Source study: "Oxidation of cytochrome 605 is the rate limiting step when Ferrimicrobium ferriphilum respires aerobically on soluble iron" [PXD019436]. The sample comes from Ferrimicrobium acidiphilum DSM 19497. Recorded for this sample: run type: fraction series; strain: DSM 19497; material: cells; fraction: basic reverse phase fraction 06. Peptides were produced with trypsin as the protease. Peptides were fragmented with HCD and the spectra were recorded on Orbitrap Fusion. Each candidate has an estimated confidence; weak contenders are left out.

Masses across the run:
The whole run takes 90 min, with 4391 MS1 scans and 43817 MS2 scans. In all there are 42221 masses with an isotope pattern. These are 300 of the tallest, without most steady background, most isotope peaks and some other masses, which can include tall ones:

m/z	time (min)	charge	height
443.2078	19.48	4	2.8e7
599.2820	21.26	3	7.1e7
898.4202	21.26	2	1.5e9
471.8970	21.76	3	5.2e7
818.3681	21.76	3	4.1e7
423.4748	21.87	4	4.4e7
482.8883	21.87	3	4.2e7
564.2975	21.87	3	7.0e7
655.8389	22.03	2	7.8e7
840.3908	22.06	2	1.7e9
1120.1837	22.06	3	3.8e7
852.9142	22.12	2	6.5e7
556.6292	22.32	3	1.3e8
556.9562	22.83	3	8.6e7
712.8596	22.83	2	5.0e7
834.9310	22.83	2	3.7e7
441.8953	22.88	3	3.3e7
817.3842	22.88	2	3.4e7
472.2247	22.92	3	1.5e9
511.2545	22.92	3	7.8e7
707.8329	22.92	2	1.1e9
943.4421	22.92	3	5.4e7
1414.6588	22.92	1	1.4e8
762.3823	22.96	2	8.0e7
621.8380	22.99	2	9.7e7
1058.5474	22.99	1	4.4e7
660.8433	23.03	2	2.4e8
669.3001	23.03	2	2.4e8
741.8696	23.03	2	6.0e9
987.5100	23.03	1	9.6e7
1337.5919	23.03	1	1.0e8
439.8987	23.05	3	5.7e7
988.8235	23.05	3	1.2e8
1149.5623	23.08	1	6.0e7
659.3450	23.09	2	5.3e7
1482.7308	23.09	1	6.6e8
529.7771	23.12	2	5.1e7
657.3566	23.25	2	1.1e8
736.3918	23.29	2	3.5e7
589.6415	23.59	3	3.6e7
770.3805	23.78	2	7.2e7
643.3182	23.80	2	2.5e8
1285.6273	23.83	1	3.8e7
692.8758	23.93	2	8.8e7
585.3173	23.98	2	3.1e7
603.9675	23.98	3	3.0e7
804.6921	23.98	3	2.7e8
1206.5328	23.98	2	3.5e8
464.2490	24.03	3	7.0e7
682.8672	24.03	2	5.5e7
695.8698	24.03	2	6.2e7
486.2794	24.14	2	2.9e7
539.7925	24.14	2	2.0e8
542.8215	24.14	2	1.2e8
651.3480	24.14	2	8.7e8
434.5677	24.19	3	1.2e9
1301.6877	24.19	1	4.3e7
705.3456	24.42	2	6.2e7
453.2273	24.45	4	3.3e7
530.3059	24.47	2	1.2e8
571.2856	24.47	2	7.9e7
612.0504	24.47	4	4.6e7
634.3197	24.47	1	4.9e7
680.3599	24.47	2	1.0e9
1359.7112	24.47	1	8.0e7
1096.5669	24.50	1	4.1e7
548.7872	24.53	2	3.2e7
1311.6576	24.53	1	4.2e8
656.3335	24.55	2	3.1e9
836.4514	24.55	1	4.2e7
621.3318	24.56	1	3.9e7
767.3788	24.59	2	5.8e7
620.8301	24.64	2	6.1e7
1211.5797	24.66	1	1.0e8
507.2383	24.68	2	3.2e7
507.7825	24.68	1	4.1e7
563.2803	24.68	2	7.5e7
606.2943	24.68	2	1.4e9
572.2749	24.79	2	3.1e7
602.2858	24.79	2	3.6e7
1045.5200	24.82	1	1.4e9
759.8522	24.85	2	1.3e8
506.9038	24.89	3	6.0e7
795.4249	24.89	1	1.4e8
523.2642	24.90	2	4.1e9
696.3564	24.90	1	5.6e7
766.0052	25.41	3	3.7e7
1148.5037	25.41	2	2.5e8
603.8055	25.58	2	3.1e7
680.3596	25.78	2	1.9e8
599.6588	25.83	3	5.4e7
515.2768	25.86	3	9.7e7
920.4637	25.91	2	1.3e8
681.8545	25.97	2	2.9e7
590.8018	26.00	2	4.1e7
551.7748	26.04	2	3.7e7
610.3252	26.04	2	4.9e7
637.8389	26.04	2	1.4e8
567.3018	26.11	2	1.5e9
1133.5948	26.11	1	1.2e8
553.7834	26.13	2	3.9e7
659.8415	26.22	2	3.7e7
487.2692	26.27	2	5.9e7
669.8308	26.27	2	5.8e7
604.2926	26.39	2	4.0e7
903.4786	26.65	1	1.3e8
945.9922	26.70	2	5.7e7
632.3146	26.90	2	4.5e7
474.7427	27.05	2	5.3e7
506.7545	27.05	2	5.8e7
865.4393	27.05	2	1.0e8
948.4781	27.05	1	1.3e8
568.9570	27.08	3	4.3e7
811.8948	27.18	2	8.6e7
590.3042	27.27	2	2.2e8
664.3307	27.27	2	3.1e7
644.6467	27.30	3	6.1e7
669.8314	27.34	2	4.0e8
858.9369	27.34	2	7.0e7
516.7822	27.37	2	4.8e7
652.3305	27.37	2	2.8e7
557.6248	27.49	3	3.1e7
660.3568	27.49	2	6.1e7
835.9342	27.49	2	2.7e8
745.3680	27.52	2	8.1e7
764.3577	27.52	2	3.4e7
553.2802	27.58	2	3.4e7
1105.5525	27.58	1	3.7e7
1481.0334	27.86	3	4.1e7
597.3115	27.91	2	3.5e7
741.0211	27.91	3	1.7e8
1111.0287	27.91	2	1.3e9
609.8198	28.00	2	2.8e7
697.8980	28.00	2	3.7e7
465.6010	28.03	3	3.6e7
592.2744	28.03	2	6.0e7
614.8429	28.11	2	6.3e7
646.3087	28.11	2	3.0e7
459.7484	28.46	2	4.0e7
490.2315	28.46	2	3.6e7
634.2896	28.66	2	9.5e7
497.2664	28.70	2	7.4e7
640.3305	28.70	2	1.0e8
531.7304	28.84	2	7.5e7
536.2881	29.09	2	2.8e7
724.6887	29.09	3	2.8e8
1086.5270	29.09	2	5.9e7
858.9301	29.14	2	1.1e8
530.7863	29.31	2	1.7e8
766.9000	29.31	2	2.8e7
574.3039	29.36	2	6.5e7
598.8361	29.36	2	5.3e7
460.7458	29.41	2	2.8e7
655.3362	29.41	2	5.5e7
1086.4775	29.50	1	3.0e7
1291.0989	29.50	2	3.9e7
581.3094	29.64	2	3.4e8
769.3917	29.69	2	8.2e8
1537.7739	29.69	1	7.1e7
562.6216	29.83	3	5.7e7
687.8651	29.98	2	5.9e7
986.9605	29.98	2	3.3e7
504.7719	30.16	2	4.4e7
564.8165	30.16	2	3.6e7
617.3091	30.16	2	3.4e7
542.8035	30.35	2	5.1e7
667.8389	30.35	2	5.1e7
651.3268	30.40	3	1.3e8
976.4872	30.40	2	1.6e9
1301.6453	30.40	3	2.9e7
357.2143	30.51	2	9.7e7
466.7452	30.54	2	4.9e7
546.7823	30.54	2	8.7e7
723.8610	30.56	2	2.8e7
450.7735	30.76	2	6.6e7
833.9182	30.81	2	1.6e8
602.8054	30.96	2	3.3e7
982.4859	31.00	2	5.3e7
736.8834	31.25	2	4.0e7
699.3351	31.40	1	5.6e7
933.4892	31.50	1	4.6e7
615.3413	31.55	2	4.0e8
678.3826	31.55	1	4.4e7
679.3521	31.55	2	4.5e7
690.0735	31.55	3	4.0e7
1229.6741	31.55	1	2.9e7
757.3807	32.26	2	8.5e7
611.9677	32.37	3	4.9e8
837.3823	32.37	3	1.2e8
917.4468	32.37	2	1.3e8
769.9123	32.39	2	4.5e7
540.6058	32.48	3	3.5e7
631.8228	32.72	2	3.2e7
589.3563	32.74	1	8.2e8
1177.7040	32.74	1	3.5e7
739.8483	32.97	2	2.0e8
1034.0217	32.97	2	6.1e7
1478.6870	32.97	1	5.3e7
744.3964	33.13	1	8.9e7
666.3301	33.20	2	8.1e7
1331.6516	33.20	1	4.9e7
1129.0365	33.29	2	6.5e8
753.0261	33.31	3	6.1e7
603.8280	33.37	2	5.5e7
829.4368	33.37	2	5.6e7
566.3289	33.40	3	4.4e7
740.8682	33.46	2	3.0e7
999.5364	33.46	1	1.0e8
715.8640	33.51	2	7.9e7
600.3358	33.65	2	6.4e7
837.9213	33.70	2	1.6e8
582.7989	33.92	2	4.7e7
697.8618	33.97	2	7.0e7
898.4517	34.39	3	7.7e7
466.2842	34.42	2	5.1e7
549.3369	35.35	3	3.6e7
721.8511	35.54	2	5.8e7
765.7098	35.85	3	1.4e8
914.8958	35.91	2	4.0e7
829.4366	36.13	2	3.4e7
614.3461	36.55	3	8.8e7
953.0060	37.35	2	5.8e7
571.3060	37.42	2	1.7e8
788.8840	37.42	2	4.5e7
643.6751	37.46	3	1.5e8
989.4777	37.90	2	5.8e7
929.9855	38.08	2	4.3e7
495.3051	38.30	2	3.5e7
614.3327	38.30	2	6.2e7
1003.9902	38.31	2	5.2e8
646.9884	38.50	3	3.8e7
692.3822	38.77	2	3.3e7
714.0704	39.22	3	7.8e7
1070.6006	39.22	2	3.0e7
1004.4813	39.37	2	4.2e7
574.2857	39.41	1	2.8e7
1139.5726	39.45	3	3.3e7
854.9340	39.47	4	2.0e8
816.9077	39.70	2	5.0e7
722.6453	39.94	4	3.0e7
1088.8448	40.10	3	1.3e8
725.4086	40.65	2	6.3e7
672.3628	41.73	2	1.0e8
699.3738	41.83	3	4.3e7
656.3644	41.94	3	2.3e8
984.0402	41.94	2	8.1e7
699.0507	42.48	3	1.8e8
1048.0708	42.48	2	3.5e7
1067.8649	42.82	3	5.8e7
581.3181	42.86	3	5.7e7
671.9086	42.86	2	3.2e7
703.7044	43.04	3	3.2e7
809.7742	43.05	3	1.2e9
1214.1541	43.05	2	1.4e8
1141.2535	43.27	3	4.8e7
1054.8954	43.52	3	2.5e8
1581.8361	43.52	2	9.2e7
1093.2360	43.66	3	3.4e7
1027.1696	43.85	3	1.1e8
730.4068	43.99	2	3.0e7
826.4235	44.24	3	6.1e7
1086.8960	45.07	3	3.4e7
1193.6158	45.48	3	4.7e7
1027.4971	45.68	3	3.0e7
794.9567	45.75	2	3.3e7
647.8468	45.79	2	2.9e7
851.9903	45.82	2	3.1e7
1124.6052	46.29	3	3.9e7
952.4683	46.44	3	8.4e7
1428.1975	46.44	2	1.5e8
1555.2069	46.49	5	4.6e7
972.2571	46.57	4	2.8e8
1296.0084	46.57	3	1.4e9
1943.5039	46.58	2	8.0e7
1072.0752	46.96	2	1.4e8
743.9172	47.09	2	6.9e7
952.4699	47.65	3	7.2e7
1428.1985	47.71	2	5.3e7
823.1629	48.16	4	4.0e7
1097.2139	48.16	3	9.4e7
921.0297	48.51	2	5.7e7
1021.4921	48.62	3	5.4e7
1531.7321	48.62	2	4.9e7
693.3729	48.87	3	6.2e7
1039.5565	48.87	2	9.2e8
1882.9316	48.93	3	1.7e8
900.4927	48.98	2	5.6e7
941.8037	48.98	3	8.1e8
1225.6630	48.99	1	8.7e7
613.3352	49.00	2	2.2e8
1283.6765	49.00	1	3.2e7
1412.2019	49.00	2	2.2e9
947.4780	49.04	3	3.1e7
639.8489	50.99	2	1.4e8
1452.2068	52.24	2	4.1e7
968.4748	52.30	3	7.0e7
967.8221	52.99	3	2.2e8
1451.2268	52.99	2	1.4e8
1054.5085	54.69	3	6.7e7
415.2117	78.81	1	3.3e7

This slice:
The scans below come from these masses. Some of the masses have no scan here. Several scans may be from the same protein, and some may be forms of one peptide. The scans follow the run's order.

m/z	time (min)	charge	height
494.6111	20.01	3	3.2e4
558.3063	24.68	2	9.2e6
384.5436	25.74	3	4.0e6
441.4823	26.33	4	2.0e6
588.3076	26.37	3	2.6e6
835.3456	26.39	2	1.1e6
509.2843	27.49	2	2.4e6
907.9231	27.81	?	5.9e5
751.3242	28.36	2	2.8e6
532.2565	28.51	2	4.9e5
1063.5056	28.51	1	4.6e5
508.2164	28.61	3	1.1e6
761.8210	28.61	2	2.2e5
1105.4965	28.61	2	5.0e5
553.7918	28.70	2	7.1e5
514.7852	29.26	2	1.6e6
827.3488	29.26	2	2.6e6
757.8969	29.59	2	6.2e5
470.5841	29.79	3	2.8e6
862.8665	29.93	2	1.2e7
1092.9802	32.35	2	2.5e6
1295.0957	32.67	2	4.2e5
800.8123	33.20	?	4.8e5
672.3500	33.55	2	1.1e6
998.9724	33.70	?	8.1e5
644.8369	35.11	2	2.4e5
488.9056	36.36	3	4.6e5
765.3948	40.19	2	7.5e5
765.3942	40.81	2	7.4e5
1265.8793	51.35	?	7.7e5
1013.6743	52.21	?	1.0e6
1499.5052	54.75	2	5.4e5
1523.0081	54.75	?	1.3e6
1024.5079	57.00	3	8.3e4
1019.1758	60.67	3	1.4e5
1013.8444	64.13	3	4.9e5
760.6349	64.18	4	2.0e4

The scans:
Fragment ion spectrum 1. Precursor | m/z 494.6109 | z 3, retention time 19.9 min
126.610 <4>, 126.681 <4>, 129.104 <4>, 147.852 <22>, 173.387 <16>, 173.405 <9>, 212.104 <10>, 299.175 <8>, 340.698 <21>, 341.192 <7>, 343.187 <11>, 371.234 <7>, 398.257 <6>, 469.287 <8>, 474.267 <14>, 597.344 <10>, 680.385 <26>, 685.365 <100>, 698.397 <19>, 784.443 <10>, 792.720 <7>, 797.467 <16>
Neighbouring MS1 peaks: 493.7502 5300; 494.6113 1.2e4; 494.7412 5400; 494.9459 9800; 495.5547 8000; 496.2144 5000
Assignment: RAVAAQTVPNPTTR
Confidence in the match: 90%
From: alpha-amylase (FEAC_27480, A0A0D8FQG2)
Fragment assignments: 685.365 is y6, 680.385 is b7-H2O, 340.698 is b7-H2O++, 698.397 is b7, 797.467 is b8, 474.267 is y4, 343.187 is y6++, 597.344 is b6, 784.443 is y7, 212.104 is int. PN, 299.175 is b6++, 469.287 is b5, 341.192 is b7-NH3++, 398.257 is b4

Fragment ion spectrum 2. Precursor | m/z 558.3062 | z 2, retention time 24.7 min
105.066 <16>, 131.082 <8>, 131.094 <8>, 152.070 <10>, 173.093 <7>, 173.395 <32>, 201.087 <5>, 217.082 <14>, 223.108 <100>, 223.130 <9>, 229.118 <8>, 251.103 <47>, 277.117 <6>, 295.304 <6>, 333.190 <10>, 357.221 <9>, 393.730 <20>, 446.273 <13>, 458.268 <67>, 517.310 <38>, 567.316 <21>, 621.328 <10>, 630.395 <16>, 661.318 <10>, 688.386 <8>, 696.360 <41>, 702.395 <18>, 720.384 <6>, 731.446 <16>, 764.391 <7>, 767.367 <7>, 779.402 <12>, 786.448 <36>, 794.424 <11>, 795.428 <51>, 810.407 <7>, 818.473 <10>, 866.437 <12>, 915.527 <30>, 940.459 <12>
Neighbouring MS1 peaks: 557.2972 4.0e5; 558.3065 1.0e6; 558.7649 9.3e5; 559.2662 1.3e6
Assignment: EAPSTLAITGR
Confidence in the match: 99%
From: UTP--glucose-1-phosphate uridylyltransferase (gtaB, A0A0D8FWZ8)
Fragment assignments: 458.268 is y9++, 517.310 is y5, 915.527 is y9, 731.446 is y7, 630.395 is y6, 446.273 is y4, 333.190 is y3, 818.473 is y8, 357.221 is y7-H2O++, 173.093 is a2, 201.087 is b2

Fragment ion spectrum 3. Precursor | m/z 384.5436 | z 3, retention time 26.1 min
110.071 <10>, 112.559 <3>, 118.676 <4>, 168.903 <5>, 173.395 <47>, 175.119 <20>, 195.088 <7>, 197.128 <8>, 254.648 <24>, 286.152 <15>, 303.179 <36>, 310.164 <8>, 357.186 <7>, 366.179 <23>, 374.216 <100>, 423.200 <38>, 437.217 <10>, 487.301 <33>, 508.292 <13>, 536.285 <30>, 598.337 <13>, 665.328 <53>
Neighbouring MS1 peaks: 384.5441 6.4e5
Assignment: DLHGIELAQR
Confidence in the match: 99%
From: Phosphoribosylaminoimidazole-succinocarboxamide synthase (purC2, A0A0D8FVF3)
Fragment assignments: 374.216 is y3, 665.328 is b6, 423.200 is b4, 303.179 is y2, 487.301 is y4, 536.285 is b5, 366.179 is b3, 175.119 is y1, 286.152 is y2-NH3, 598.337 is y5-H2O, 508.292 is a5, 437.217 is int. HGIE, 110.071 is imm. H, 357.186 is y3-NH3, 195.088 is int. HG

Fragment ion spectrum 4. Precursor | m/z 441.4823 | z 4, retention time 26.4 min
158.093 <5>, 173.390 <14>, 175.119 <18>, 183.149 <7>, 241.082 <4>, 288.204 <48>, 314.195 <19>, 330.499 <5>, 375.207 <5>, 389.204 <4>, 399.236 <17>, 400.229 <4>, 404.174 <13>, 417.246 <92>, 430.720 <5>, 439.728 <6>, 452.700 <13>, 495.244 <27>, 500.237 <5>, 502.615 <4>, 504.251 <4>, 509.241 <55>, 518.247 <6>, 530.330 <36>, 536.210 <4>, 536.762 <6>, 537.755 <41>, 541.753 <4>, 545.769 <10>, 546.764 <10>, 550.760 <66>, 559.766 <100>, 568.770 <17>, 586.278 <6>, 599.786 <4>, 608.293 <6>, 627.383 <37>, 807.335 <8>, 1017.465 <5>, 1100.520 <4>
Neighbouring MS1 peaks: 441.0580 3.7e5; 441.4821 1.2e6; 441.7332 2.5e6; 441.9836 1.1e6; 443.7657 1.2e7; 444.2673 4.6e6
Assignment: EETGHDRPLTPLELR
Confidence in the match: 90%
From: Phosphoribosylaminoimidazole-succinocarboxamide synthase (purC2, A0A0D8FVF3)
Fragment assignments: 559.766 is b10-H2O++, 417.246 is y3, 509.241 is b9-H2O++, 288.204 is y2, 627.383 is y5, 530.330 is y4, 314.195 is y5++, 175.119 is y1, 399.236 is y3-H2O, 568.770 is b10++, 452.700 is b8-H2O++, 404.174 is b7-H2O++, 807.335 is b7-H2O, 518.247 is b9++, 608.293 is b11-H2O++, 158.093 is y1-NH3, 536.210 is b5-H2O, 241.082 is b2-H2O

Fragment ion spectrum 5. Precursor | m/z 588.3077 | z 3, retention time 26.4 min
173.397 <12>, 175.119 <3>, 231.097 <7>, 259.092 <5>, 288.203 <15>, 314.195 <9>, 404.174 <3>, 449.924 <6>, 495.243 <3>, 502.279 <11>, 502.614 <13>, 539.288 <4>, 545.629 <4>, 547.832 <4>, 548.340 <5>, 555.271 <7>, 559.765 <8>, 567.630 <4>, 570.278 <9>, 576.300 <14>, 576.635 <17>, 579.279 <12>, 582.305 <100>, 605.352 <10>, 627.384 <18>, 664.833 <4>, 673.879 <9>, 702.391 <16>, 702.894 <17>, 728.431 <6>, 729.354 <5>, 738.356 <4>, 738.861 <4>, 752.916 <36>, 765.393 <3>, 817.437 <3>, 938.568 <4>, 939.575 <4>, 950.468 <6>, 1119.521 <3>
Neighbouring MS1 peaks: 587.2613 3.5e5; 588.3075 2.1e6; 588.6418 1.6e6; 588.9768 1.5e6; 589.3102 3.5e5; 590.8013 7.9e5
The same neutral mass as scan 4, in a different charge state and at about the same time. Shared peaks include scan 4's y1, y2, y5 and y5++.
Assignment: EETGHDRPLTPLELR
Confidence in the match: 99%
From: Phosphoribosylaminoimidazole-succinocarboxamide synthase (purC2, A0A0D8FVF3)
Fragment assignments: 582.305 is parent-H2O+++, 752.916 is y13++, 627.384 is y5, 702.894 is y12++ iso1, 702.391 is y12++, 288.203 is y2, 502.614 is y13+++ iso1, 502.279 is y13+++, 605.352 is y10++, 314.195 is y5++, 673.879 is y11++, 559.765 is b10-H2O++, 231.097 is a2, 728.431 is y6, 259.092 is b2, 729.354 is b13-H2O++, 738.861 is b13++ iso1, 738.356 is b13++, 939.575 is y8 iso1, 547.832 is y9++, 938.568 is y8, 664.833 is b12-H2O++, 175.119 is y1, 817.437 is y14++, 404.174 is b7-H2O++

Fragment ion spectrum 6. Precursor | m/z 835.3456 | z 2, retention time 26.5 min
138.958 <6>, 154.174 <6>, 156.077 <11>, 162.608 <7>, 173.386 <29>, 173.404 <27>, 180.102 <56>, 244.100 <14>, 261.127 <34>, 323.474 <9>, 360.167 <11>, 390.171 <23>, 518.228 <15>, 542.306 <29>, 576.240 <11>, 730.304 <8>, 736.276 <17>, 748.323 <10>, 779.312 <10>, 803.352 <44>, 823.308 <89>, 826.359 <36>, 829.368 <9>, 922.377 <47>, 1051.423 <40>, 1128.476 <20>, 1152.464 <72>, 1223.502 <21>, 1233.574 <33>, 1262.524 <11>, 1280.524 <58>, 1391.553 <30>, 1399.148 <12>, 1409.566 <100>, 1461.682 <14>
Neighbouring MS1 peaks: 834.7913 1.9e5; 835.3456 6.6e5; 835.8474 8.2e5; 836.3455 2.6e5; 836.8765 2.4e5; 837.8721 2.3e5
Assignment: LM(+15.99)EGATEVSC(+57.02)SEFGH
Confidence in the match: 99%
From: Isocitrate dehydrogenase [NADP] (icd2, A0A0D8FUQ2)
Fragment assignments: 1409.566 is y13, 823.308 is y7, 1152.464 is y10, 1280.524 is y12, 922.377 is y8, 803.352 is parent-CH4SO++, 1051.423 is y9, 261.127 is b2, 1391.553 is y13-H2O, 390.171 is b3, 1223.502 is y11, 736.276 is y6, 518.228 is b5, 360.167 is y3, 156.077 is y1, 1262.524 is y12-H2O, 576.240 is y5, 748.323 is b7, 829.368 is b8-H2O, 730.304 is b7-H2O

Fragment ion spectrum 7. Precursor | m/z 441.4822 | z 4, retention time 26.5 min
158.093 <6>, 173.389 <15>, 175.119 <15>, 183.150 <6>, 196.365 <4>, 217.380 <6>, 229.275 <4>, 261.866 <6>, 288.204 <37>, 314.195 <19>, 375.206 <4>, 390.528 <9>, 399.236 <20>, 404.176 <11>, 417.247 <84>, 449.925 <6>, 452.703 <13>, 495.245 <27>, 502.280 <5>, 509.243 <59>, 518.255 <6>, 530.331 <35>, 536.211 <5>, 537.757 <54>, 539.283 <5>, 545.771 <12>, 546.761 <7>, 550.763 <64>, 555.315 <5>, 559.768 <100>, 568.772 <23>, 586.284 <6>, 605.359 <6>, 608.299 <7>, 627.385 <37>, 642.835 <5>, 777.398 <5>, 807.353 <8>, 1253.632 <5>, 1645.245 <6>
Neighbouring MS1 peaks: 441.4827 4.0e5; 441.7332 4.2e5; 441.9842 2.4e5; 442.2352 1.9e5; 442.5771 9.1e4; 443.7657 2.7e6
Same precursor as scan 4 and at about the same time. Recurring here: scan 4's b10++, y1, y2, y3, y4, y5 and y5++.
Assignment: EETGHDRPLTPLELR
Confidence in the match: 99%
From: Phosphoribosylaminoimidazole-succinocarboxamide synthase (purC2, A0A0D8FVF3)
Fragment assignments: 559.768 is b10-H2O++, 417.247 is y3, 509.243 is b9-H2O++, 627.385 is y5, 288.204 is y2, 530.331 is y4, 568.772 is b10++, 399.236 is y3-H2O, 314.195 is y5++, 175.119 is y1, 452.703 is b8-H2O++, 404.176 is b7-H2O++, 608.299 is b11-H2O++, 605.359 is y10++, 158.093 is y1-NH3, 502.280 is y13+++, 536.211 is b5-H2O

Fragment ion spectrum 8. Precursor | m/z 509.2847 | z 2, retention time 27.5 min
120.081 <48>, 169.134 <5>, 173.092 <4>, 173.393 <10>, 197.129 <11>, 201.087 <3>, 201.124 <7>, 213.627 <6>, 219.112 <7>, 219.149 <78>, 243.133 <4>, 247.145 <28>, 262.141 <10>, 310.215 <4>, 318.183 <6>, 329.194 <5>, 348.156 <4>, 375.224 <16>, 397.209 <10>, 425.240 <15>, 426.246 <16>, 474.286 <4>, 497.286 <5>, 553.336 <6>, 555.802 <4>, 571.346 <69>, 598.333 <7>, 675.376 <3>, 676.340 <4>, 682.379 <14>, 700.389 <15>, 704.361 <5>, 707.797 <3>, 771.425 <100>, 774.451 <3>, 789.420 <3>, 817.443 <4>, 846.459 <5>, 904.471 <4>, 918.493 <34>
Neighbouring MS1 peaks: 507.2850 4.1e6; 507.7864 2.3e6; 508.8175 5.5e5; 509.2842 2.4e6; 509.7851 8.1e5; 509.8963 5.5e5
Assignment: VFAEPVIDK
Confidence in the match: 99%
From: Phosphoribosylaminoimidazole-succinocarboxamide synthase (purC2, A0A0D8FVF3)
Fragment assignments: 771.425 is y7, 219.149 is a2, 571.346 is y5, 120.081 is imm. F, 918.493 is y8, 247.145 is b2, 375.224 is y3, 700.389 is y6, 425.240 is int. PVID, 682.379 is y6-H2O, 197.129 is int. PV, 397.209 is int. AEPV, 262.141 is y2, 219.112 is int. FA, 318.183 is b3, 553.336 is y5-H2O, 169.134 is int. PV-CO, 173.092 is int. AE-CO, 348.156 is int. FAE, 310.215 is int. PVI, 201.087 is int. AE

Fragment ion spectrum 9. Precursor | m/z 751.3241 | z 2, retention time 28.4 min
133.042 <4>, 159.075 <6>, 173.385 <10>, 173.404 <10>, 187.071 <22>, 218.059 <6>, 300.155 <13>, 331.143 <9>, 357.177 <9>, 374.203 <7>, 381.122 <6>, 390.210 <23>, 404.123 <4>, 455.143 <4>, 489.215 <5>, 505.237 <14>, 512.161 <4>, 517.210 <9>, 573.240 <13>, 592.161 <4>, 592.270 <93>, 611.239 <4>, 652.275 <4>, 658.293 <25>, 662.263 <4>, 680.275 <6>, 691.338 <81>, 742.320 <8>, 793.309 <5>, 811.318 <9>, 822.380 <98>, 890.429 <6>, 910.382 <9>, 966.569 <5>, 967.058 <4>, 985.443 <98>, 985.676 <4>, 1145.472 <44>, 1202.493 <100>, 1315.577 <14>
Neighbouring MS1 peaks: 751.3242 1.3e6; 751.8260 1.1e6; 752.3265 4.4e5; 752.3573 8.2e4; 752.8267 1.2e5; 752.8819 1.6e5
Assignment: GELGC(+57.02)YMVSDGSAR
Confidence in the match: 99%
From: NADH-quinone oxidoreductase subunit D (nqo4, A0A0D8FXH2)
Fragment assignments: 1202.493 is y11, 822.380 is y8, 985.443 is y9, 592.270 is y6, 691.338 is y7, 1145.472 is y10, 658.293 is y12++, 390.210 is y4, 187.071 is b2, 1315.577 is y12, 505.237 is y5, 300.155 is b3, 573.240 is y10++, 331.143 is int. LGC(+57.02), 811.318 is b7, 517.210 is b5, 910.382 is b8, 357.177 is b4, 742.320 is parent-H2O++, 381.122 is int. GC(+57.02)Y, 680.275 is b6, 159.075 is a2, 218.059 is int. GC(+57.02), 793.309 is b7-H2O, 489.215 is a5, 652.275 is a6, 512.161 is int. GC(+57.02)YM, 133.042 is imm. C(cam), 455.143 is int. C(+57.02)YM, 662.263 is b6-H2O

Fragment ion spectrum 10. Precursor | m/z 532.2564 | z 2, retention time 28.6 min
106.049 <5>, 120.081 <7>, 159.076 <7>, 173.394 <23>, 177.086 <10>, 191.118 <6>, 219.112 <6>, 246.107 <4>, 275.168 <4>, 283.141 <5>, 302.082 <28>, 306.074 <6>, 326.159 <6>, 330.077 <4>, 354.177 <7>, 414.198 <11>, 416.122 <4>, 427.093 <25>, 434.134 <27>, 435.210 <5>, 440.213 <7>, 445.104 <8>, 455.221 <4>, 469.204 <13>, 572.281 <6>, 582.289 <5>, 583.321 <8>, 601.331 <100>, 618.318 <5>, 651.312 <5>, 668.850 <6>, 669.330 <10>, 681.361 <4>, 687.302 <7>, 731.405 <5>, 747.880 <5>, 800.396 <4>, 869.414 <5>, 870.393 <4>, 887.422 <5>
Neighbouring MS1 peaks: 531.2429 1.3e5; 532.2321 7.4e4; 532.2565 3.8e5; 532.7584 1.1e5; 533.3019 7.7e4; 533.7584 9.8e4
Assignment: FAPNAADISAS
Confidence in the match: 99%
From: IgGFc-binding protein N-terminal domain-containing protein (FEAC_00790, A0A0D8FYY6)
Fragment assignments: 177.086 is y2, 120.081 is imm. F, 687.302 is b7, 159.076 is y2-H2O, 191.118 is a2, 572.281 is b6, 219.112 is b2, 869.414 is b9-H2O, 887.422 is b9, 106.049 is y1, 800.396 is b8, 246.107 is y3-H2O, 870.393 is b9-NH3

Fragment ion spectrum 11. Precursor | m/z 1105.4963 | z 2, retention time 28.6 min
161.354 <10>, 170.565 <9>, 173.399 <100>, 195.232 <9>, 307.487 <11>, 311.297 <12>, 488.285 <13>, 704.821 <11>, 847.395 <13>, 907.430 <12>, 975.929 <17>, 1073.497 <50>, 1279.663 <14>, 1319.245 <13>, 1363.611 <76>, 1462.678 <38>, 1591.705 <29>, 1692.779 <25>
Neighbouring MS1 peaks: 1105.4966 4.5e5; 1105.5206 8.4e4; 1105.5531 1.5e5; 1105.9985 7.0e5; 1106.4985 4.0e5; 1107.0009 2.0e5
Against scan 6, the neutral mass is about 540.30 Da heavier. Shifted by that mass: that scan's y7 to 1363.611 (y12 here), y8 to 1462.678 (y13 here), y9 to 1591.705 (y14 here), y10 to 1692.779 (y15 here).
Assignment: LM(+15.99)EGATEVSC(+57.02)SEFGHAIAER
Confidence in the match: 90%
From: Isocitrate dehydrogenase [NADP] (icd2, A0A0D8FUQ2)
Fragment assignments: 1363.611 is y12, 1073.497 is parent-CH4SO++, 1462.678 is y13, 1591.705 is y14, 1692.779 is y15, 488.285 is y4, 847.395 is b8

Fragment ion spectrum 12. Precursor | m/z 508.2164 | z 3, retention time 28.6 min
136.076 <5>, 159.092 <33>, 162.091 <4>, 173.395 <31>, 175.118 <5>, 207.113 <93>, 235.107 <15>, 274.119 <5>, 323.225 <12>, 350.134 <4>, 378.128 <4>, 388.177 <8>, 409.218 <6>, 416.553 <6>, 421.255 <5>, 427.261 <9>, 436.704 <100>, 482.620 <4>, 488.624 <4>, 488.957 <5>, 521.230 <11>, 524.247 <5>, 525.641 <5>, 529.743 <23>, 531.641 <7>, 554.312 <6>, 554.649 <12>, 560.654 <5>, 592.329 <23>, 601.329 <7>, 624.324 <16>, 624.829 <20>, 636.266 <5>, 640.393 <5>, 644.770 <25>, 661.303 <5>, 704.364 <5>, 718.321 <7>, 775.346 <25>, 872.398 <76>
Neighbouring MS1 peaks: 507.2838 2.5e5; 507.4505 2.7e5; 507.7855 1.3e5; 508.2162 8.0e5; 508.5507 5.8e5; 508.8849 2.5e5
Assignment: SFDDWPGGHDAYR
Confidence in the match: 99%
From: Phosphoribosylaminoimidazole-succinocarboxamide synthase (purC2, A0A0D8FVF3)
Fragment assignments: 436.704 is y8++, 207.113 is a2, 872.398 is y8, 159.092 is imm. W, 644.770 is y11++, 775.346 is y7, 529.743 is y9++, 235.107 is b2, 521.230 is y9-NH3++, 388.177 is y7++, 718.321 is y6, 409.218 is y3, 175.118 is y1, 524.247 is y4, 661.303 is y5, 136.076 is imm. Y, 378.128 is int. FDD, 350.134 is b3

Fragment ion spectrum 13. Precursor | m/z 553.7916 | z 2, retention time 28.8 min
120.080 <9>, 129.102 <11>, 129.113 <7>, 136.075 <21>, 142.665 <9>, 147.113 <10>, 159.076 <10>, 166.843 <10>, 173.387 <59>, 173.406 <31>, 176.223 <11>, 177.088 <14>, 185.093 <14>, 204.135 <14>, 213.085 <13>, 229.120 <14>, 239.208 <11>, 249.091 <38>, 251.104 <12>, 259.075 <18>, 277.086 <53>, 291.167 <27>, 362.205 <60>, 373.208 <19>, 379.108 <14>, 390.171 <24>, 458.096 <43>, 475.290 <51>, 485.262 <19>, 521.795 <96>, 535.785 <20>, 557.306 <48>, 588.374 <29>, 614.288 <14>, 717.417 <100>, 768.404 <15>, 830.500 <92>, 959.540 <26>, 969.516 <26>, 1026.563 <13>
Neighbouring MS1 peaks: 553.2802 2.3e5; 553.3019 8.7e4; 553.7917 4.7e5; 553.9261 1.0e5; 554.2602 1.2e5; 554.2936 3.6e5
Assignment: M(+15.99)ELELIASGK
Confidence in the match: 99%
From: Phosphoribosylaminoimidazole-succinocarboxamide synthase (purC2, A0A0D8FVF3)
Fragment assignments: 717.417 is y7, 521.795 is parent-CH4SO++, 830.500 is y8, 362.205 is y4, 277.086 is b2, 475.290 is y5, 249.091 is a2, 588.374 is y6, 291.167 is y3, 959.540 is y9, 390.171 is b3, 485.262 is int. ELEL, 259.075 is b2-H2O, 614.288 is b5-H2O, 204.135 is y2, 129.102 is y1-H2O, 159.076 is int. AS, 147.113 is y1

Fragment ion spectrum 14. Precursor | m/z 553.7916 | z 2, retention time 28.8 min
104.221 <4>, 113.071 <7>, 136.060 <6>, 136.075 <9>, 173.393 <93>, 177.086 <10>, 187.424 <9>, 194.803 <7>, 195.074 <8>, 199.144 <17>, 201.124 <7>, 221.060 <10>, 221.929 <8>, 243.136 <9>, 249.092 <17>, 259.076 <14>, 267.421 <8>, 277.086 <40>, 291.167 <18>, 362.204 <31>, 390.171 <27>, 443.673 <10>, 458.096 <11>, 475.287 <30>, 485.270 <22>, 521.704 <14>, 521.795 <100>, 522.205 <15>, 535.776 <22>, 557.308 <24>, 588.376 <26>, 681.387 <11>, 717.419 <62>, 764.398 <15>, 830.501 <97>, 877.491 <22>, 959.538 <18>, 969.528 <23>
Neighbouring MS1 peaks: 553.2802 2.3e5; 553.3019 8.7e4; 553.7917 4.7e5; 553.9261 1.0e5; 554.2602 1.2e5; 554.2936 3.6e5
The same precursor as scan 13 and at about the same time. The peaks in common include that scan's b3, y3, y4, y5, y6, y7, y8 and y9.
Assignment: M(+15.99)ELELIASGK
Confidence in the match: 99%
From: Phosphoribosylaminoimidazole-succinocarboxamide synthase (purC2, A0A0D8FVF3)
Fragment assignments: 521.795 is parent-CH4SO++, 830.501 is y8, 717.419 is y7, 277.086 is b2, 362.204 is y4, 475.287 is y5, 390.171 is b3, 588.376 is y6, 959.538 is y9, 291.167 is y3, 249.092 is a2, 259.076 is b2-H2O, 681.387 is b6-CH4SO, 243.136 is int. EL

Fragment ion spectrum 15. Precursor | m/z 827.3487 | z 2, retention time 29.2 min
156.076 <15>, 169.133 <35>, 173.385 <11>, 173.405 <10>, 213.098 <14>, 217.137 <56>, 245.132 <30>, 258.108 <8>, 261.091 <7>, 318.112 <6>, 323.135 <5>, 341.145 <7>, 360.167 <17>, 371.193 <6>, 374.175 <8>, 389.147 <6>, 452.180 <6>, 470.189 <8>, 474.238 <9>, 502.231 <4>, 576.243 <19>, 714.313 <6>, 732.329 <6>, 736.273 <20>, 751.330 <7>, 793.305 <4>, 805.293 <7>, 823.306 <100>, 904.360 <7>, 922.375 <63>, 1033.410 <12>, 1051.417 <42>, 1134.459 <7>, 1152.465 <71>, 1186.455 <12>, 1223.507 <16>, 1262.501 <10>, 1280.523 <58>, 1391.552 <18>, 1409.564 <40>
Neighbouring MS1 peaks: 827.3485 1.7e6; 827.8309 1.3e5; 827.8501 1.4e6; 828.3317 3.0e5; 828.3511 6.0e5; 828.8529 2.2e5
Compared with scan 6, the neutral mass is about 15.99 Da lighter. Recurring here: scan 6's y6, y7, y8, y9, y10, y11, y12 and y13. Shifted by that mass: that scan's b2 to 245.132, b3 to 374.175, b5 to 502.231, b7 to 732.329.
Assignment: LMEGATEVSC(+57.02)SEFGH
Confidence in the match: 99%
From: Isocitrate dehydrogenase [NADP] (icd2, A0A0D8FUQ2)
Fragment assignments: 823.306 is y7, 1152.465 is y10, 922.375 is y8, 1280.523 is y12, 217.137 is a2, 1051.417 is y9, 1409.564 is y13, 245.132 is b2, 736.273 is y6, 576.243 is y5, 1391.552 is y13-H2O, 360.167 is y3, 1223.507 is y11, 156.076 is y1, 213.098 is y2, 1033.410 is y9-H2O, 1262.501 is y12-H2O, 474.238 is a5, 258.108 is int. EGA, 374.175 is b3, 805.293 is y7-H2O, 904.360 is y8-H2O, 1134.459 is y10-H2O, 261.091 is int. ME, 389.147 is int. MEGA, 318.112 is int. MEG, 714.313 is b7-H2O, 732.329 is b7, 502.231 is b5

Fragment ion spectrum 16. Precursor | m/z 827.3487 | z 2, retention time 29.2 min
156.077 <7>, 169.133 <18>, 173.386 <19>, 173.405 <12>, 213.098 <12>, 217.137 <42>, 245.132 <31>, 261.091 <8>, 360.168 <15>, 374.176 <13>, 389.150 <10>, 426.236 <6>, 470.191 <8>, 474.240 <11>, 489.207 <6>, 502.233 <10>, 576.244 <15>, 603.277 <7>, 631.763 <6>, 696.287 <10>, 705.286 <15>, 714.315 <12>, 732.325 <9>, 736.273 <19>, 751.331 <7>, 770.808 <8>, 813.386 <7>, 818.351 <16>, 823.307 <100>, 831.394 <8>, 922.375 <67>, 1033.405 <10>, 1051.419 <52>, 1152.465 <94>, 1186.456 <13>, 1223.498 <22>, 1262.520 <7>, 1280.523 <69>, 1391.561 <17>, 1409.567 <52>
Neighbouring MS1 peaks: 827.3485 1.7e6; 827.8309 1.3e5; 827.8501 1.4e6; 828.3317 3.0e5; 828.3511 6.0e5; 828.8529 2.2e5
Same precursor as scan 15 and at about the same time. The peaks in common include scan 15's y6, y7, y8, y9, y10, y11, y12 and y13.
Assignment: LMEGATEVSC(+57.02)SEFGH
Confidence in the match: 99%
From: Isocitrate dehydrogenase [NADP] (icd2, A0A0D8FUQ2)
Fragment assignments: 823.307 is y7, 1152.465 is y10, 1280.523 is y12, 922.375 is y8, 1051.419 is y9, 1409.567 is y13, 217.137 is a2, 245.132 is b2, 1223.498 is y11, 736.273 is y6, 1391.561 is y13-H2O, 818.351 is parent-H2O++, 360.168 is y3, 705.286 is y13++, 576.244 is y5, 374.176 is b3, 213.098 is y2, 714.315 is b7-H2O, 474.240 is a5, 696.287 is y13-H2O++, 389.150 is int. MEGA, 502.233 is b5, 1033.405 is y9-H2O, 732.325 is b7, 770.808 is y14++, 831.394 is b8, 261.091 is int. ME, 813.386 is b8-H2O, 156.077 is y1, 1262.520 is y12-H2O, 603.277 is b6, 489.207 is y4, 631.763 is y12-H2O++

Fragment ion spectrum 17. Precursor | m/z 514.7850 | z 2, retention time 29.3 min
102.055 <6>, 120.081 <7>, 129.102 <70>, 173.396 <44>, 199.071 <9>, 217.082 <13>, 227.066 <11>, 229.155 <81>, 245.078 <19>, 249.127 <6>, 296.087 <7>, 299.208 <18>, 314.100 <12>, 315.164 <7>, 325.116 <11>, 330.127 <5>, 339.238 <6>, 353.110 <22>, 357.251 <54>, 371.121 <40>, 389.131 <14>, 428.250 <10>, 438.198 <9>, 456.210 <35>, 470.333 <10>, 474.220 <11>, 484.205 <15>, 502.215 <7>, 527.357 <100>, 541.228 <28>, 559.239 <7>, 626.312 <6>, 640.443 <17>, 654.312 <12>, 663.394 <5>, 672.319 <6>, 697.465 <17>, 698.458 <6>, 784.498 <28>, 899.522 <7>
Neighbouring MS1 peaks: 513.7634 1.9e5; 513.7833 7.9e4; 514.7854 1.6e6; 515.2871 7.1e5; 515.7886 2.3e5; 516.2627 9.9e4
Assignment: EDSGIGIKPI
Confidence in the match: 99%
From: Isocitrate dehydrogenase [NADP] (icd2, A0A0D8FUQ2)
Fragment assignments: 527.357 is y5, 229.155 is y2, 357.251 is y3, 371.121 is b4-H2O, 541.228 is b6-H2O, 784.498 is y8, 245.078 is b2, 299.208 is int. GIK, 640.443 is y6, 697.465 is y7, 484.205 is b5-H2O, 389.131 is b4, 217.082 is a2, 654.312 is b7-H2O, 314.100 is b3-H2O, 227.066 is b2-H2O, 474.220 is a5, 470.333 is y4, 559.239 is b6, 899.522 is y9, 502.215 is b5, 339.238 is y3-H2O, 102.055 is a1, 672.319 is b7

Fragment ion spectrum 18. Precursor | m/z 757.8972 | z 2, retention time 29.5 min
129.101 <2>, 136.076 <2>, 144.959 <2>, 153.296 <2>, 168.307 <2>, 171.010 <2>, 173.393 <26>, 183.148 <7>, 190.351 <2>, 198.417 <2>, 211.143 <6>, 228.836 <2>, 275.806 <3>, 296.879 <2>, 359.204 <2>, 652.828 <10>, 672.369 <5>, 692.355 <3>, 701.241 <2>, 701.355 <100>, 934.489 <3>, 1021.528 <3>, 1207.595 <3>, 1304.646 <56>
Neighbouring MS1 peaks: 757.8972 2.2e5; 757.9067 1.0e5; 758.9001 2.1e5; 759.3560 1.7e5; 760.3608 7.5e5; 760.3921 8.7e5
Assignment: IPPGESYVAIESPR
Confidence in the match: 99%
From: NADH-quinone oxidoreductase subunit D (nqo4, A0A0D8FXH2)
Fragment assignments: 701.355 is y13++, 1304.646 is y12, 652.828 is y12++, 183.148 is a2, 211.143 is b2, 672.369 is y6, 692.355 is y13-H2O++, 1021.528 is y9, 1207.595 is y11, 934.489 is y8, 359.204 is y3, 136.076 is imm. Y

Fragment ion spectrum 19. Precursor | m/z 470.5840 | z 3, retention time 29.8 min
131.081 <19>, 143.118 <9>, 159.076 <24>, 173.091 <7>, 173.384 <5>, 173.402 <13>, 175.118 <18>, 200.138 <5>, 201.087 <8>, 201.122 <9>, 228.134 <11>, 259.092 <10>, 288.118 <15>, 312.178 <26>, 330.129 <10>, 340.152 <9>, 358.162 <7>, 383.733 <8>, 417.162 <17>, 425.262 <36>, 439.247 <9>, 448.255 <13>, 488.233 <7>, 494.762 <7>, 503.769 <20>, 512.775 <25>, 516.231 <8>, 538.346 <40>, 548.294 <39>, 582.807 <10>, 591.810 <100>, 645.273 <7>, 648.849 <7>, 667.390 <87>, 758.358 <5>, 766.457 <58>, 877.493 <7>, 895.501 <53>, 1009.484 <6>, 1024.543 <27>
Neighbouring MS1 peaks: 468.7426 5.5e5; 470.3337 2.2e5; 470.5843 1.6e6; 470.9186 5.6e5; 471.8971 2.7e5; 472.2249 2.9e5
Assignment: GGISAEEVELLHR
Confidence in the match: 99%
From: tRNA (guanine-N(1)-)-methyltransferase (trmD, A0A0D8FW58)
Fragment assignments: 591.810 is y10++, 667.390 is y5, 766.457 is y6, 895.501 is y7, 538.346 is y4, 548.294 is y9++, 425.262 is y3, 1024.543 is y8, 312.178 is y2, 512.775 is y8++, 159.076 is int. SA, 503.769 is y8-H2O++, 131.081 is int. SA-CO, 175.118 is y1, 417.162 is int. SAEE, 288.118 is int. SAE, 448.255 is y7++, 228.134 is b3, 582.807 is y10-H2O++, 259.092 is int. EE, 330.129 is int. AEE, 340.152 is int. EEV-H2O, 439.247 is y7-H2O++, 201.122 is int. IS, 201.087 is int. AE, 383.733 is y6++, 877.493 is y7-H2O, 173.091 is int. AE-CO, 358.162 is int. EEV, 200.138 is a3

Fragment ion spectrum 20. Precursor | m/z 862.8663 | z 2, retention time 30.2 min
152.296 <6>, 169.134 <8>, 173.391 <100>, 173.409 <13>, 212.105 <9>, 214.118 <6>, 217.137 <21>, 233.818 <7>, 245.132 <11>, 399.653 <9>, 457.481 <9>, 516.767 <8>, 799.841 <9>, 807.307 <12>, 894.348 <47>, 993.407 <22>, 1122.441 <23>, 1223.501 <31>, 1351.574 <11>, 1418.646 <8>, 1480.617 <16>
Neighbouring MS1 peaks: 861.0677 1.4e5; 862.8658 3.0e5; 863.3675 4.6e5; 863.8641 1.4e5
Compared with scan 15, the neutral mass is about 71.04 Da heavier. The peaks in common include scan 15's b2. Shifted by that mass: that scan's y6 to 807.307 (y7 here), y7 to 894.348 (y8 here), y8 to 993.407 (y9 here), y9 to 1122.441 (y10 here), y10 to 1223.501 (y11 here).
Assignment: LMEGATEVSC(+57.02)SEFGHA
Confidence in the match: 90%
From: Isocitrate dehydrogenase [NADP] (icd2, A0A0D8FUQ2)
Fragment assignments: 894.348 is y8, 1223.501 is y11, 1122.441 is y10, 993.407 is y9, 217.137 is a2, 1480.617 is y14, 807.307 is y7, 245.132 is b2, 1351.574 is y13

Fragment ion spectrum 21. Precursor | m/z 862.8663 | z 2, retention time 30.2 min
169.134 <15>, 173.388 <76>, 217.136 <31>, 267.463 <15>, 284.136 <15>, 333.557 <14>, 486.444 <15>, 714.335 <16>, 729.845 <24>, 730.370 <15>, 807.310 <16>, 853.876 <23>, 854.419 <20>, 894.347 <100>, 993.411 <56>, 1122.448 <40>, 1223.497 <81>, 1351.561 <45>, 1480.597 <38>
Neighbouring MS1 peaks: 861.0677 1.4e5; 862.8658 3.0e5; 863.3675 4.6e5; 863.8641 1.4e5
Same precursor as scan 20 and at about the same time. Recurring here: that scan's y7, y8, y9, y10, y11, y13 and y14.
Assignment: LMEGATEVSC(+57.02)SEFGHA
Confidence in the match: 99%
From: Isocitrate dehydrogenase [NADP] (icd2, A0A0D8FUQ2)
Fragment assignments: 894.347 is y8, 1223.497 is y11, 993.411 is y9, 1351.561 is y13, 1122.448 is y10, 1480.597 is y14, 217.136 is a2, 853.876 is parent-H2O++, 807.310 is y7, 284.136 is y3

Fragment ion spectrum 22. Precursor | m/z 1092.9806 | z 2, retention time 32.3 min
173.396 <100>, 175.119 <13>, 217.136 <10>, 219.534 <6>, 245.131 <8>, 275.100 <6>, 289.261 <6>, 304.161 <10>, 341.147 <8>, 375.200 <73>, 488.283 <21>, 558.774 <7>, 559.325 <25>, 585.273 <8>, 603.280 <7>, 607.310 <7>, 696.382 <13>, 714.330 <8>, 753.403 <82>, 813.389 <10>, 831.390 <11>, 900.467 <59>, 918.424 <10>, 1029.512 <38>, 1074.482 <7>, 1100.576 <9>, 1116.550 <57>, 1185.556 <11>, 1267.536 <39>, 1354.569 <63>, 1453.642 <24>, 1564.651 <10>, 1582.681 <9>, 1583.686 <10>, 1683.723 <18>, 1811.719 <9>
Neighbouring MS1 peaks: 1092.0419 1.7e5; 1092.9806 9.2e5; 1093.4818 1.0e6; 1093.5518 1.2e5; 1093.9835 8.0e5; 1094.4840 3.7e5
Relative to scan 20, this peptide measures about 460.23 Da heavier. Recurring here: scan 20's b2. Shifted by that mass: scan 20's y7 to 1267.536 (y11 here), y8 to 1354.569 (y12 here), y9 to 1453.642 (y13 here), y10 to 1582.681 (y14 here), y11 to 1683.723 (y15 here).
Assignment: LMEGATEVSC(+47.98)SEFGHAIAER
Confidence in the match: 90%
From: Isocitrate dehydrogenase [NADP] (icd2, A0A0D8FUQ2)
Fragment assignments: 753.403 is y7, 375.200 is y3, 1354.569 is y12, 900.467 is y8, 1116.550 is y10, 1267.536 is y11, 1029.512 is y9, 559.325 is y5, 1453.642 is y13, 488.283 is y4, 1683.723 is y15, 696.382 is y6, 175.119 is y1, 831.390 is b8, 813.389 is b8-H2O, 304.161 is y2, 1583.686 is y14 iso1, 1564.651 is y14-H2O, 217.136 is a2, 918.424 is b9, 1582.681 is y14, 585.273 is b6-H2O, 245.131 is b2, 558.774 is y10++, 603.280 is b6

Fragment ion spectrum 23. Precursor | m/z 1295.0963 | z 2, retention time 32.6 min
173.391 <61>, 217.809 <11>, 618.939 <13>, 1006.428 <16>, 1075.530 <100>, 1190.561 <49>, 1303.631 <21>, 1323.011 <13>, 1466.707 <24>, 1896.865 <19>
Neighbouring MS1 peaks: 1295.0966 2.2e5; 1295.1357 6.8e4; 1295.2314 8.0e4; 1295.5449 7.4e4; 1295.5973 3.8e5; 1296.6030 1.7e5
Assignment: AGYNSTVEDSVYIDPNYQGQGVGR
Confidence in the match: 60%
From: N-acyltransferase YncA (yncA, A0A0D8FWP6), if the peptide is right
Fragment assignments: 1075.530 is y10, 1190.561 is y11, 1466.707 is y13, 1303.631 is y12, 1896.865 is y17, 1006.428 is b10-H2O

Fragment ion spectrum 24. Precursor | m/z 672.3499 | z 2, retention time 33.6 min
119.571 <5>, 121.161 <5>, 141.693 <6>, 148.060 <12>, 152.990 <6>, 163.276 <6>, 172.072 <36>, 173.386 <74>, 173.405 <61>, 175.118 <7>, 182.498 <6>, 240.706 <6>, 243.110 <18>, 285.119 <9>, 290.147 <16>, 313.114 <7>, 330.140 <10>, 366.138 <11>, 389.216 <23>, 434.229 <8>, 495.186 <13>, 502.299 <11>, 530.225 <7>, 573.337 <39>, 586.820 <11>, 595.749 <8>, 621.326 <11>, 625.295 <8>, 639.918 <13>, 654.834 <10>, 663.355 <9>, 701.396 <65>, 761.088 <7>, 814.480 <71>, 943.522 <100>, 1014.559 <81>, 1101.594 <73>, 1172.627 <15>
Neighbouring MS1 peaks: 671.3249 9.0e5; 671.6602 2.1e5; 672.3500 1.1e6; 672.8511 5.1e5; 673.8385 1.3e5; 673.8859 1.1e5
Assignment: GNASAELQALVDR
Confidence in the match: 99%
From: Acetolactate synthase (ilvB1, A0A0D8FW45)
Fragment assignments: 943.522 is y8, 1014.559 is y9, 1101.594 is y10, 814.480 is y7, 701.396 is y6, 573.337 is y5, 172.072 is b2, 389.216 is y3, 243.110 is b3, 290.147 is y2, 1172.627 is y11, 586.820 is y11++, 502.299 is y4, 330.140 is b4, 625.295 is b7-H2O, 530.225 is b6, 313.114 is b4-NH3, 175.118 is y1

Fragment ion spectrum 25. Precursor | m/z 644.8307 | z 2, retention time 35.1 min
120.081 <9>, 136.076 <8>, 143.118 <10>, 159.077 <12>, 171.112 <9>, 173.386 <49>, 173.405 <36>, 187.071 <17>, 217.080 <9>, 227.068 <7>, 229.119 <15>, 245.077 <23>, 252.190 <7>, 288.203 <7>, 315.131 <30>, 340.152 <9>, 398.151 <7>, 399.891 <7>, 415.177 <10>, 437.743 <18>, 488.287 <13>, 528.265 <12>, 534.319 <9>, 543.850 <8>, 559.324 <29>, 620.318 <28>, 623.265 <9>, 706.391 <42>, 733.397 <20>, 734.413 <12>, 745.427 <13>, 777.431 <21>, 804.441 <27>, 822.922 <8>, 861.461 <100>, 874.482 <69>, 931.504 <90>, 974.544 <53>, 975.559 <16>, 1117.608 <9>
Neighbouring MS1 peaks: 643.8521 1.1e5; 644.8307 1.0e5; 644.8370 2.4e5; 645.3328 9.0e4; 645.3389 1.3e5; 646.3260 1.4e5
Assignment: EDIGPAFAAELR
Confidence in the match: 99%
From: UTP--glucose-1-phosphate uridylyltransferase (gtaB, A0A0D8FWZ8)
Fragment assignments: 931.504 is y9, 874.482 is y8, 706.391 is y6, 559.324 is y5, 245.077 is b2, 777.431 is y7, 437.743 is y8++, 229.119 is int. DI, 488.287 is y4, 143.118 is int. IG-CO, 415.177 is b4, 340.152 is b3-H2O, 171.112 is int. IG, 217.080 is a2, 120.081 is imm. F, 288.203 is y2, 227.068 is b2-H2O

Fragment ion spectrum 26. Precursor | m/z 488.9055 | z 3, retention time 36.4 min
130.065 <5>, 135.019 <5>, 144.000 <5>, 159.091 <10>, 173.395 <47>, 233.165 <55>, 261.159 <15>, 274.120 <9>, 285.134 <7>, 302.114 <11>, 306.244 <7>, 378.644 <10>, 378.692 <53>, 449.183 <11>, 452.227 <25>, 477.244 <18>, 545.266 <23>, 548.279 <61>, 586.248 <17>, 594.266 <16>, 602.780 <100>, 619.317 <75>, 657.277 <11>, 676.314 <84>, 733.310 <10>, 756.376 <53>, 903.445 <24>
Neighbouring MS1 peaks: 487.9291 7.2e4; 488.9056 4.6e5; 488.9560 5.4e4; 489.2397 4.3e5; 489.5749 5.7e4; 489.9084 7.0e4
Assignment: LFDWFHAAGTSGR
Confidence in the match: 99%
From: histidine kinase (kdpD3, A0A0D8FW04)
Fragment assignments: 602.780 is y11++, 676.314 is y12++, 619.317 is y7, 548.279 is y6, 233.165 is a2, 756.376 is y8, 378.692 is y8++, 452.227 is y9++, 903.445 is y9, 545.266 is y10++, 477.244 is y5, 594.266 is y11-NH3++, 261.159 is b2, 449.183 is int. FDW, 302.114 is int. DW, 159.091 is imm. W, 274.120 is int. DW-CO, 285.134 is int. FH

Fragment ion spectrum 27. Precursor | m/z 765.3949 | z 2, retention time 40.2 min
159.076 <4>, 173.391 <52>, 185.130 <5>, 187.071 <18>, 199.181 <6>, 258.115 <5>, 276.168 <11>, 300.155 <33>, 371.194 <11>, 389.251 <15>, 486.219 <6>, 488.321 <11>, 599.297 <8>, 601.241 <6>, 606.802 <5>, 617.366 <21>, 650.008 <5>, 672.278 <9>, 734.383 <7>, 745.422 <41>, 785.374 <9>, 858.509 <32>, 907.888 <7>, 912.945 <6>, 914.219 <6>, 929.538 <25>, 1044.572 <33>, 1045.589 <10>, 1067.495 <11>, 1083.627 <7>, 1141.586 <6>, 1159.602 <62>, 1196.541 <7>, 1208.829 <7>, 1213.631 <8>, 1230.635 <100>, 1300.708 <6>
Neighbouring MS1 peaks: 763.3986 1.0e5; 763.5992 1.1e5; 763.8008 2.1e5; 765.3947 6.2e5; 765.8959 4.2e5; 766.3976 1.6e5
Assignment: DAIADN(+0.98)ALQQ(+0.98)VLTR
Confidence in the match: 95%
From: Isocitrate dehydrogenase [NADP] (icd2, A0A0D8FUQ2)
Fragment assignments: 1230.635 is y11, 1159.602 is y10, 745.422 is y6, 1044.572 is y9, 300.155 is b3, 858.509 is y7, 929.538 is y8, 617.366 is y5, 187.071 is b2, 389.251 is y3, 371.194 is b4, 276.168 is y2, 488.321 is y4, 785.374 is b8, 672.278 is b7, 1141.586 is y10-H2O, 486.219 is b5, 601.241 is b6, 185.130 is int. AI, 159.076 is a2

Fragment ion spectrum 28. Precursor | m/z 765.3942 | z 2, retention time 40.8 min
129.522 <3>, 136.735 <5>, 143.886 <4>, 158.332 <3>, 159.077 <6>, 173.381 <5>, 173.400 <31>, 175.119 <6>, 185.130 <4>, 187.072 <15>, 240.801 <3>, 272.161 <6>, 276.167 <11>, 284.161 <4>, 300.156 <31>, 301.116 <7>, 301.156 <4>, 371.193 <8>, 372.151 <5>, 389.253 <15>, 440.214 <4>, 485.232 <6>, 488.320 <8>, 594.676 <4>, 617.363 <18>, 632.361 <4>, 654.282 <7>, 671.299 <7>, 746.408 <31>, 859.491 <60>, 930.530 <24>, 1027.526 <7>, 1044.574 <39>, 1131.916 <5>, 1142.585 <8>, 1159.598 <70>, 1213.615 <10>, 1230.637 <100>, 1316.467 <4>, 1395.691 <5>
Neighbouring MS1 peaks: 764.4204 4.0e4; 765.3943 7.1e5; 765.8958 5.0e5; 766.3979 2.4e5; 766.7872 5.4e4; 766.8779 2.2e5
Same precursor as scan 27. A modification may sit on another residue here, which would move the fragments between the two sites. Recurring here: scan 27's b4, y2, y3, y4, y5, y9, y10 and y11.
Assignment: DAIADNALQ(+0.98)Q(+0.98)VLTR
Confidence in the match: 99%
From: Isocitrate dehydrogenase [NADP] (icd2, A0A0D8FUQ2)
Fragment assignments: 1230.637 is y11, 1159.598 is y10, 859.491 is y7, 1044.574 is y9, 300.156 is b3, 746.408 is y6, 930.530 is y8, 617.363 is y5, 187.072 is b2, 389.253 is y3, 276.167 is y2, 1213.615 is y11-NH3, 488.320 is y4, 371.193 is b4, 671.299 is b7, 301.116 is int. ADN, 159.077 is a2, 272.161 is a3, 175.119 is y1, 372.151 is int. ADNA, 185.130 is int. AI

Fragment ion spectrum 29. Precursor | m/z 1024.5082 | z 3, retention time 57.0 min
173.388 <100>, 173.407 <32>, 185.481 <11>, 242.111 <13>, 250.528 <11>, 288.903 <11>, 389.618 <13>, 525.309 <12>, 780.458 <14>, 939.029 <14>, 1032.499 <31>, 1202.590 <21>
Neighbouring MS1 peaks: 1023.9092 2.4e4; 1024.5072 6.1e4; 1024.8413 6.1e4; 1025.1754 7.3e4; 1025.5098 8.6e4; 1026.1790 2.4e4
Assignment: VNPGSVILSGVM(+15.99)M(+15.99)FEYLGLQDVADDITR
Confidence in the match: 60%
From: Isocitrate dehydrogenase [NADP] (icd2, A0A0D8FUQ2), if the peptide is right
Fragment assignments: 1032.499 is y9, 1202.590 is y11, 780.458 is b8

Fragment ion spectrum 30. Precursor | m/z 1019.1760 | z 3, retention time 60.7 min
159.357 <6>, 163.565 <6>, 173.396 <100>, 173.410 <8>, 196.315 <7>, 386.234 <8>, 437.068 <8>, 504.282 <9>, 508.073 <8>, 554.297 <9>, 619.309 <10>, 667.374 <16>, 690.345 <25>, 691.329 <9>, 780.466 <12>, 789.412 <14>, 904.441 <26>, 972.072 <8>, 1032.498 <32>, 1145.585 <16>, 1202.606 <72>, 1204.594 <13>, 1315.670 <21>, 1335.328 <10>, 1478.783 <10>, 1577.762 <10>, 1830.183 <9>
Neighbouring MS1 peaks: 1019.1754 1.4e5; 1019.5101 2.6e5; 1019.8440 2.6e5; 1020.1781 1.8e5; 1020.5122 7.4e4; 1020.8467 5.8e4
Assignment: VNPGSVILSGVMM(+15.99)FEYLGLQDVADDITR
Confidence in the match: 45%
Alternative assignments: VNPGSVILSGVM(+15.99)MFEYLGLQDVADDITR (confidence 45%)
The fragments leave the site open.
From: Isocitrate dehydrogenase [NADP] (icd2, A0A0D8FUQ2)
Fragment assignments for the first candidate: 1202.606 is y11, 1032.498 is y9, 904.441 is y8, 690.345 is y6, 667.374 is b7, 1145.585 is y10, 789.412 is y7, 780.466 is b8, 1577.762 is b15, 619.309 is y5, 504.282 is y4, 554.297 is b6

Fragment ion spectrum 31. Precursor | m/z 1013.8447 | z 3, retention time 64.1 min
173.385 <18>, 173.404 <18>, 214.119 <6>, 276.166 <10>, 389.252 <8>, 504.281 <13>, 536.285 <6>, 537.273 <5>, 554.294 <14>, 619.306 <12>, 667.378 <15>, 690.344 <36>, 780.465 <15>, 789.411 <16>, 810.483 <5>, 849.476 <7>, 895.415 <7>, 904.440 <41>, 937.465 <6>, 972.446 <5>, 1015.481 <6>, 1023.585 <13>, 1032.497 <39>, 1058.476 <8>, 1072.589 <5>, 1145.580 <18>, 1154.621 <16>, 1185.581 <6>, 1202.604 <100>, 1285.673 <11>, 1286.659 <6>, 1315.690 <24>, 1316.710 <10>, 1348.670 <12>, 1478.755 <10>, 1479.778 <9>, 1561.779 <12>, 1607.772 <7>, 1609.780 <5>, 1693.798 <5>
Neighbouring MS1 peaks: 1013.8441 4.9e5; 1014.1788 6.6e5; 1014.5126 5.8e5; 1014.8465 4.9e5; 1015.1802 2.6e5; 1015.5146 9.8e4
Assignment: VNPGSVILSGVMMFEYLGLQDVADDITR
Confidence in the match: 99%
From: Isocitrate dehydrogenase [NADP] (icd2, A0A0D8FUQ2)
Fragment assignments: 1202.604 is y11, 904.440 is y8, 1032.497 is y9, 690.344 is y6, 1315.690 is y12, 1145.580 is y10, 1154.621 is b12, 789.411 is y7, 667.378 is b7, 780.465 is b8, 554.294 is b6, 504.281 is y4, 1023.585 is b11, 619.306 is y5, 1561.779 is b15, 1285.673 is b13, 1478.755 is y13, 276.166 is y2, 389.252 is y3, 1015.481 is y9-NH3, 1185.581 is y11-NH3, 214.119 is b2, 536.285 is b6-H2O, 537.273 is b6-NH3

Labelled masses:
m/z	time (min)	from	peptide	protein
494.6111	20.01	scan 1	RAVAAQTVPNPTTR	alpha-amylase (A0A0D8FQG2)
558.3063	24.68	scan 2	EAPSTLAITGR	gtaB
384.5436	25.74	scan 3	DLHGIELAQR	purC2
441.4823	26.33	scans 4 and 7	EETGHDRPLTPLELR	purC2
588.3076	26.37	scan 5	EETGHDRPLTPLELR	purC2
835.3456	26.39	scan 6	LM(+15.99)EGATEVSC(+57.02)SEFGH	icd2
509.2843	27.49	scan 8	VFAEPVIDK	purC2
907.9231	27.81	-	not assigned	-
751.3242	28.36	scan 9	GELGC(+57.02)YMVSDGSAR	nqo4
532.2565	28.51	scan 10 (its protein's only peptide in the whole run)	FAPNAADISAS	IgGFc-binding protein N-terminal domain-containing protein (A0A0D8FYY6) (rests on one peptide)
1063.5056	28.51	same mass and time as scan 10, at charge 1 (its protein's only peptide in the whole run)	FAPNAADISAS	IgGFc-binding protein N-terminal domain-containing protein (A0A0D8FYY6) (rests on one peptide)
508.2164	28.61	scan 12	SFDDWPGGHDAYR	purC2
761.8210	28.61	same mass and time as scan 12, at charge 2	SFDDWPGGHDAYR	purC2
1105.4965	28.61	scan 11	LM(+15.99)EGATEVSC(+57.02)SEFGHAIAER	icd2
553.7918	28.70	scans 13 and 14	M(+15.99)ELELIASGK	purC2
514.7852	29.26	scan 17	EDSGIGIKPI	icd2
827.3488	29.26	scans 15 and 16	LMEGATEVSC(+57.02)SEFGH	icd2
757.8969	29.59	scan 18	IPPGESYVAIESPR	nqo4
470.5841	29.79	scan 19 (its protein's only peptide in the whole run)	GGISAEEVELLHR	trmD (rests on one peptide)
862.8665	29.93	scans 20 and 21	LMEGATEVSC(+57.02)SEFGHA	icd2
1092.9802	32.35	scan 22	LMEGATEVSC(+47.98)SEFGHAIAER	icd2
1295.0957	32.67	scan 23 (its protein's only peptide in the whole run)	AGYNSTVEDSVYIDPNYQGQGVGR (uncertain)	yncA, if the peptide is right (rests on one peptide)
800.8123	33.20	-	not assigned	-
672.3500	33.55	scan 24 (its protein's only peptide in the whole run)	GNASAELQALVDR	ilvB1 (rests on one peptide)
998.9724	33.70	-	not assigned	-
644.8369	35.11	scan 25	EDIGPAFAAELR	gtaB
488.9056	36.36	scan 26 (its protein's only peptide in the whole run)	LFDWFHAAGTSGR	kdpD3 (rests on one peptide)
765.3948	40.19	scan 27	DAIADN(+0.98)ALQQ(+0.98)VLTR	icd2
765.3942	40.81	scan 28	DAIADNALQ(+0.98)Q(+0.98)VLTR	icd2
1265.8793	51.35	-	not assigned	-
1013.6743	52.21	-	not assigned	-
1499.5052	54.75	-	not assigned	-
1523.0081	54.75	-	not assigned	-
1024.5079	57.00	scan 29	VNPGSVILSGVM(+15.99)M(+15.99)FEYLGLQDVADDITR (uncertain)	icd2, if the peptide is right
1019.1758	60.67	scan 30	VNPGSVILSGVMM(+15.99)FEYLGLQDVADDITR (site uncertain)	icd2
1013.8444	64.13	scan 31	VNPGSVILSGVMMFEYLGLQDVADDITR	icd2
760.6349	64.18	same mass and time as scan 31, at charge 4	VNPGSVILSGVMMFEYLGLQDVADDITR	icd2

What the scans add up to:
- Scans 2 and 25: 2 peptides of UTP--glucose-1-phosphate uridylyltransferase (gtaB, A0A0D8FWZ8). These scans cover residues 196-206 and 273-284 of its 294 residues.
- Scans 3, 4, 5, 7, 8, 12, 13 and 14: 5 peptides of Phosphoribosylaminoimidazole-succinocarboxamide synthase (purC2, A0A0D8FVF3). These scans cover residues 1-10, 38-46, 143-167 and 276-288 of its 295 residues.
- Scans 6, 11, 15, 16, 17, 20, 21, 22, 27, 28, 30 and 31: 6 peptides of Isocitrate dehydrogenase [NADP] (icd2, A0A0D8FUQ2). These scans cover residues 176-185, 259-272, 333-360 and 378-397 of its 398 residues. Scan 29 may belong here too.
- Scans 9 and 18: 2 peptides of NADH-quinone oxidoreductase subunit D (nqo4, A0A0D8FXH2). These scans cover residues 378-405 of its 450 residues.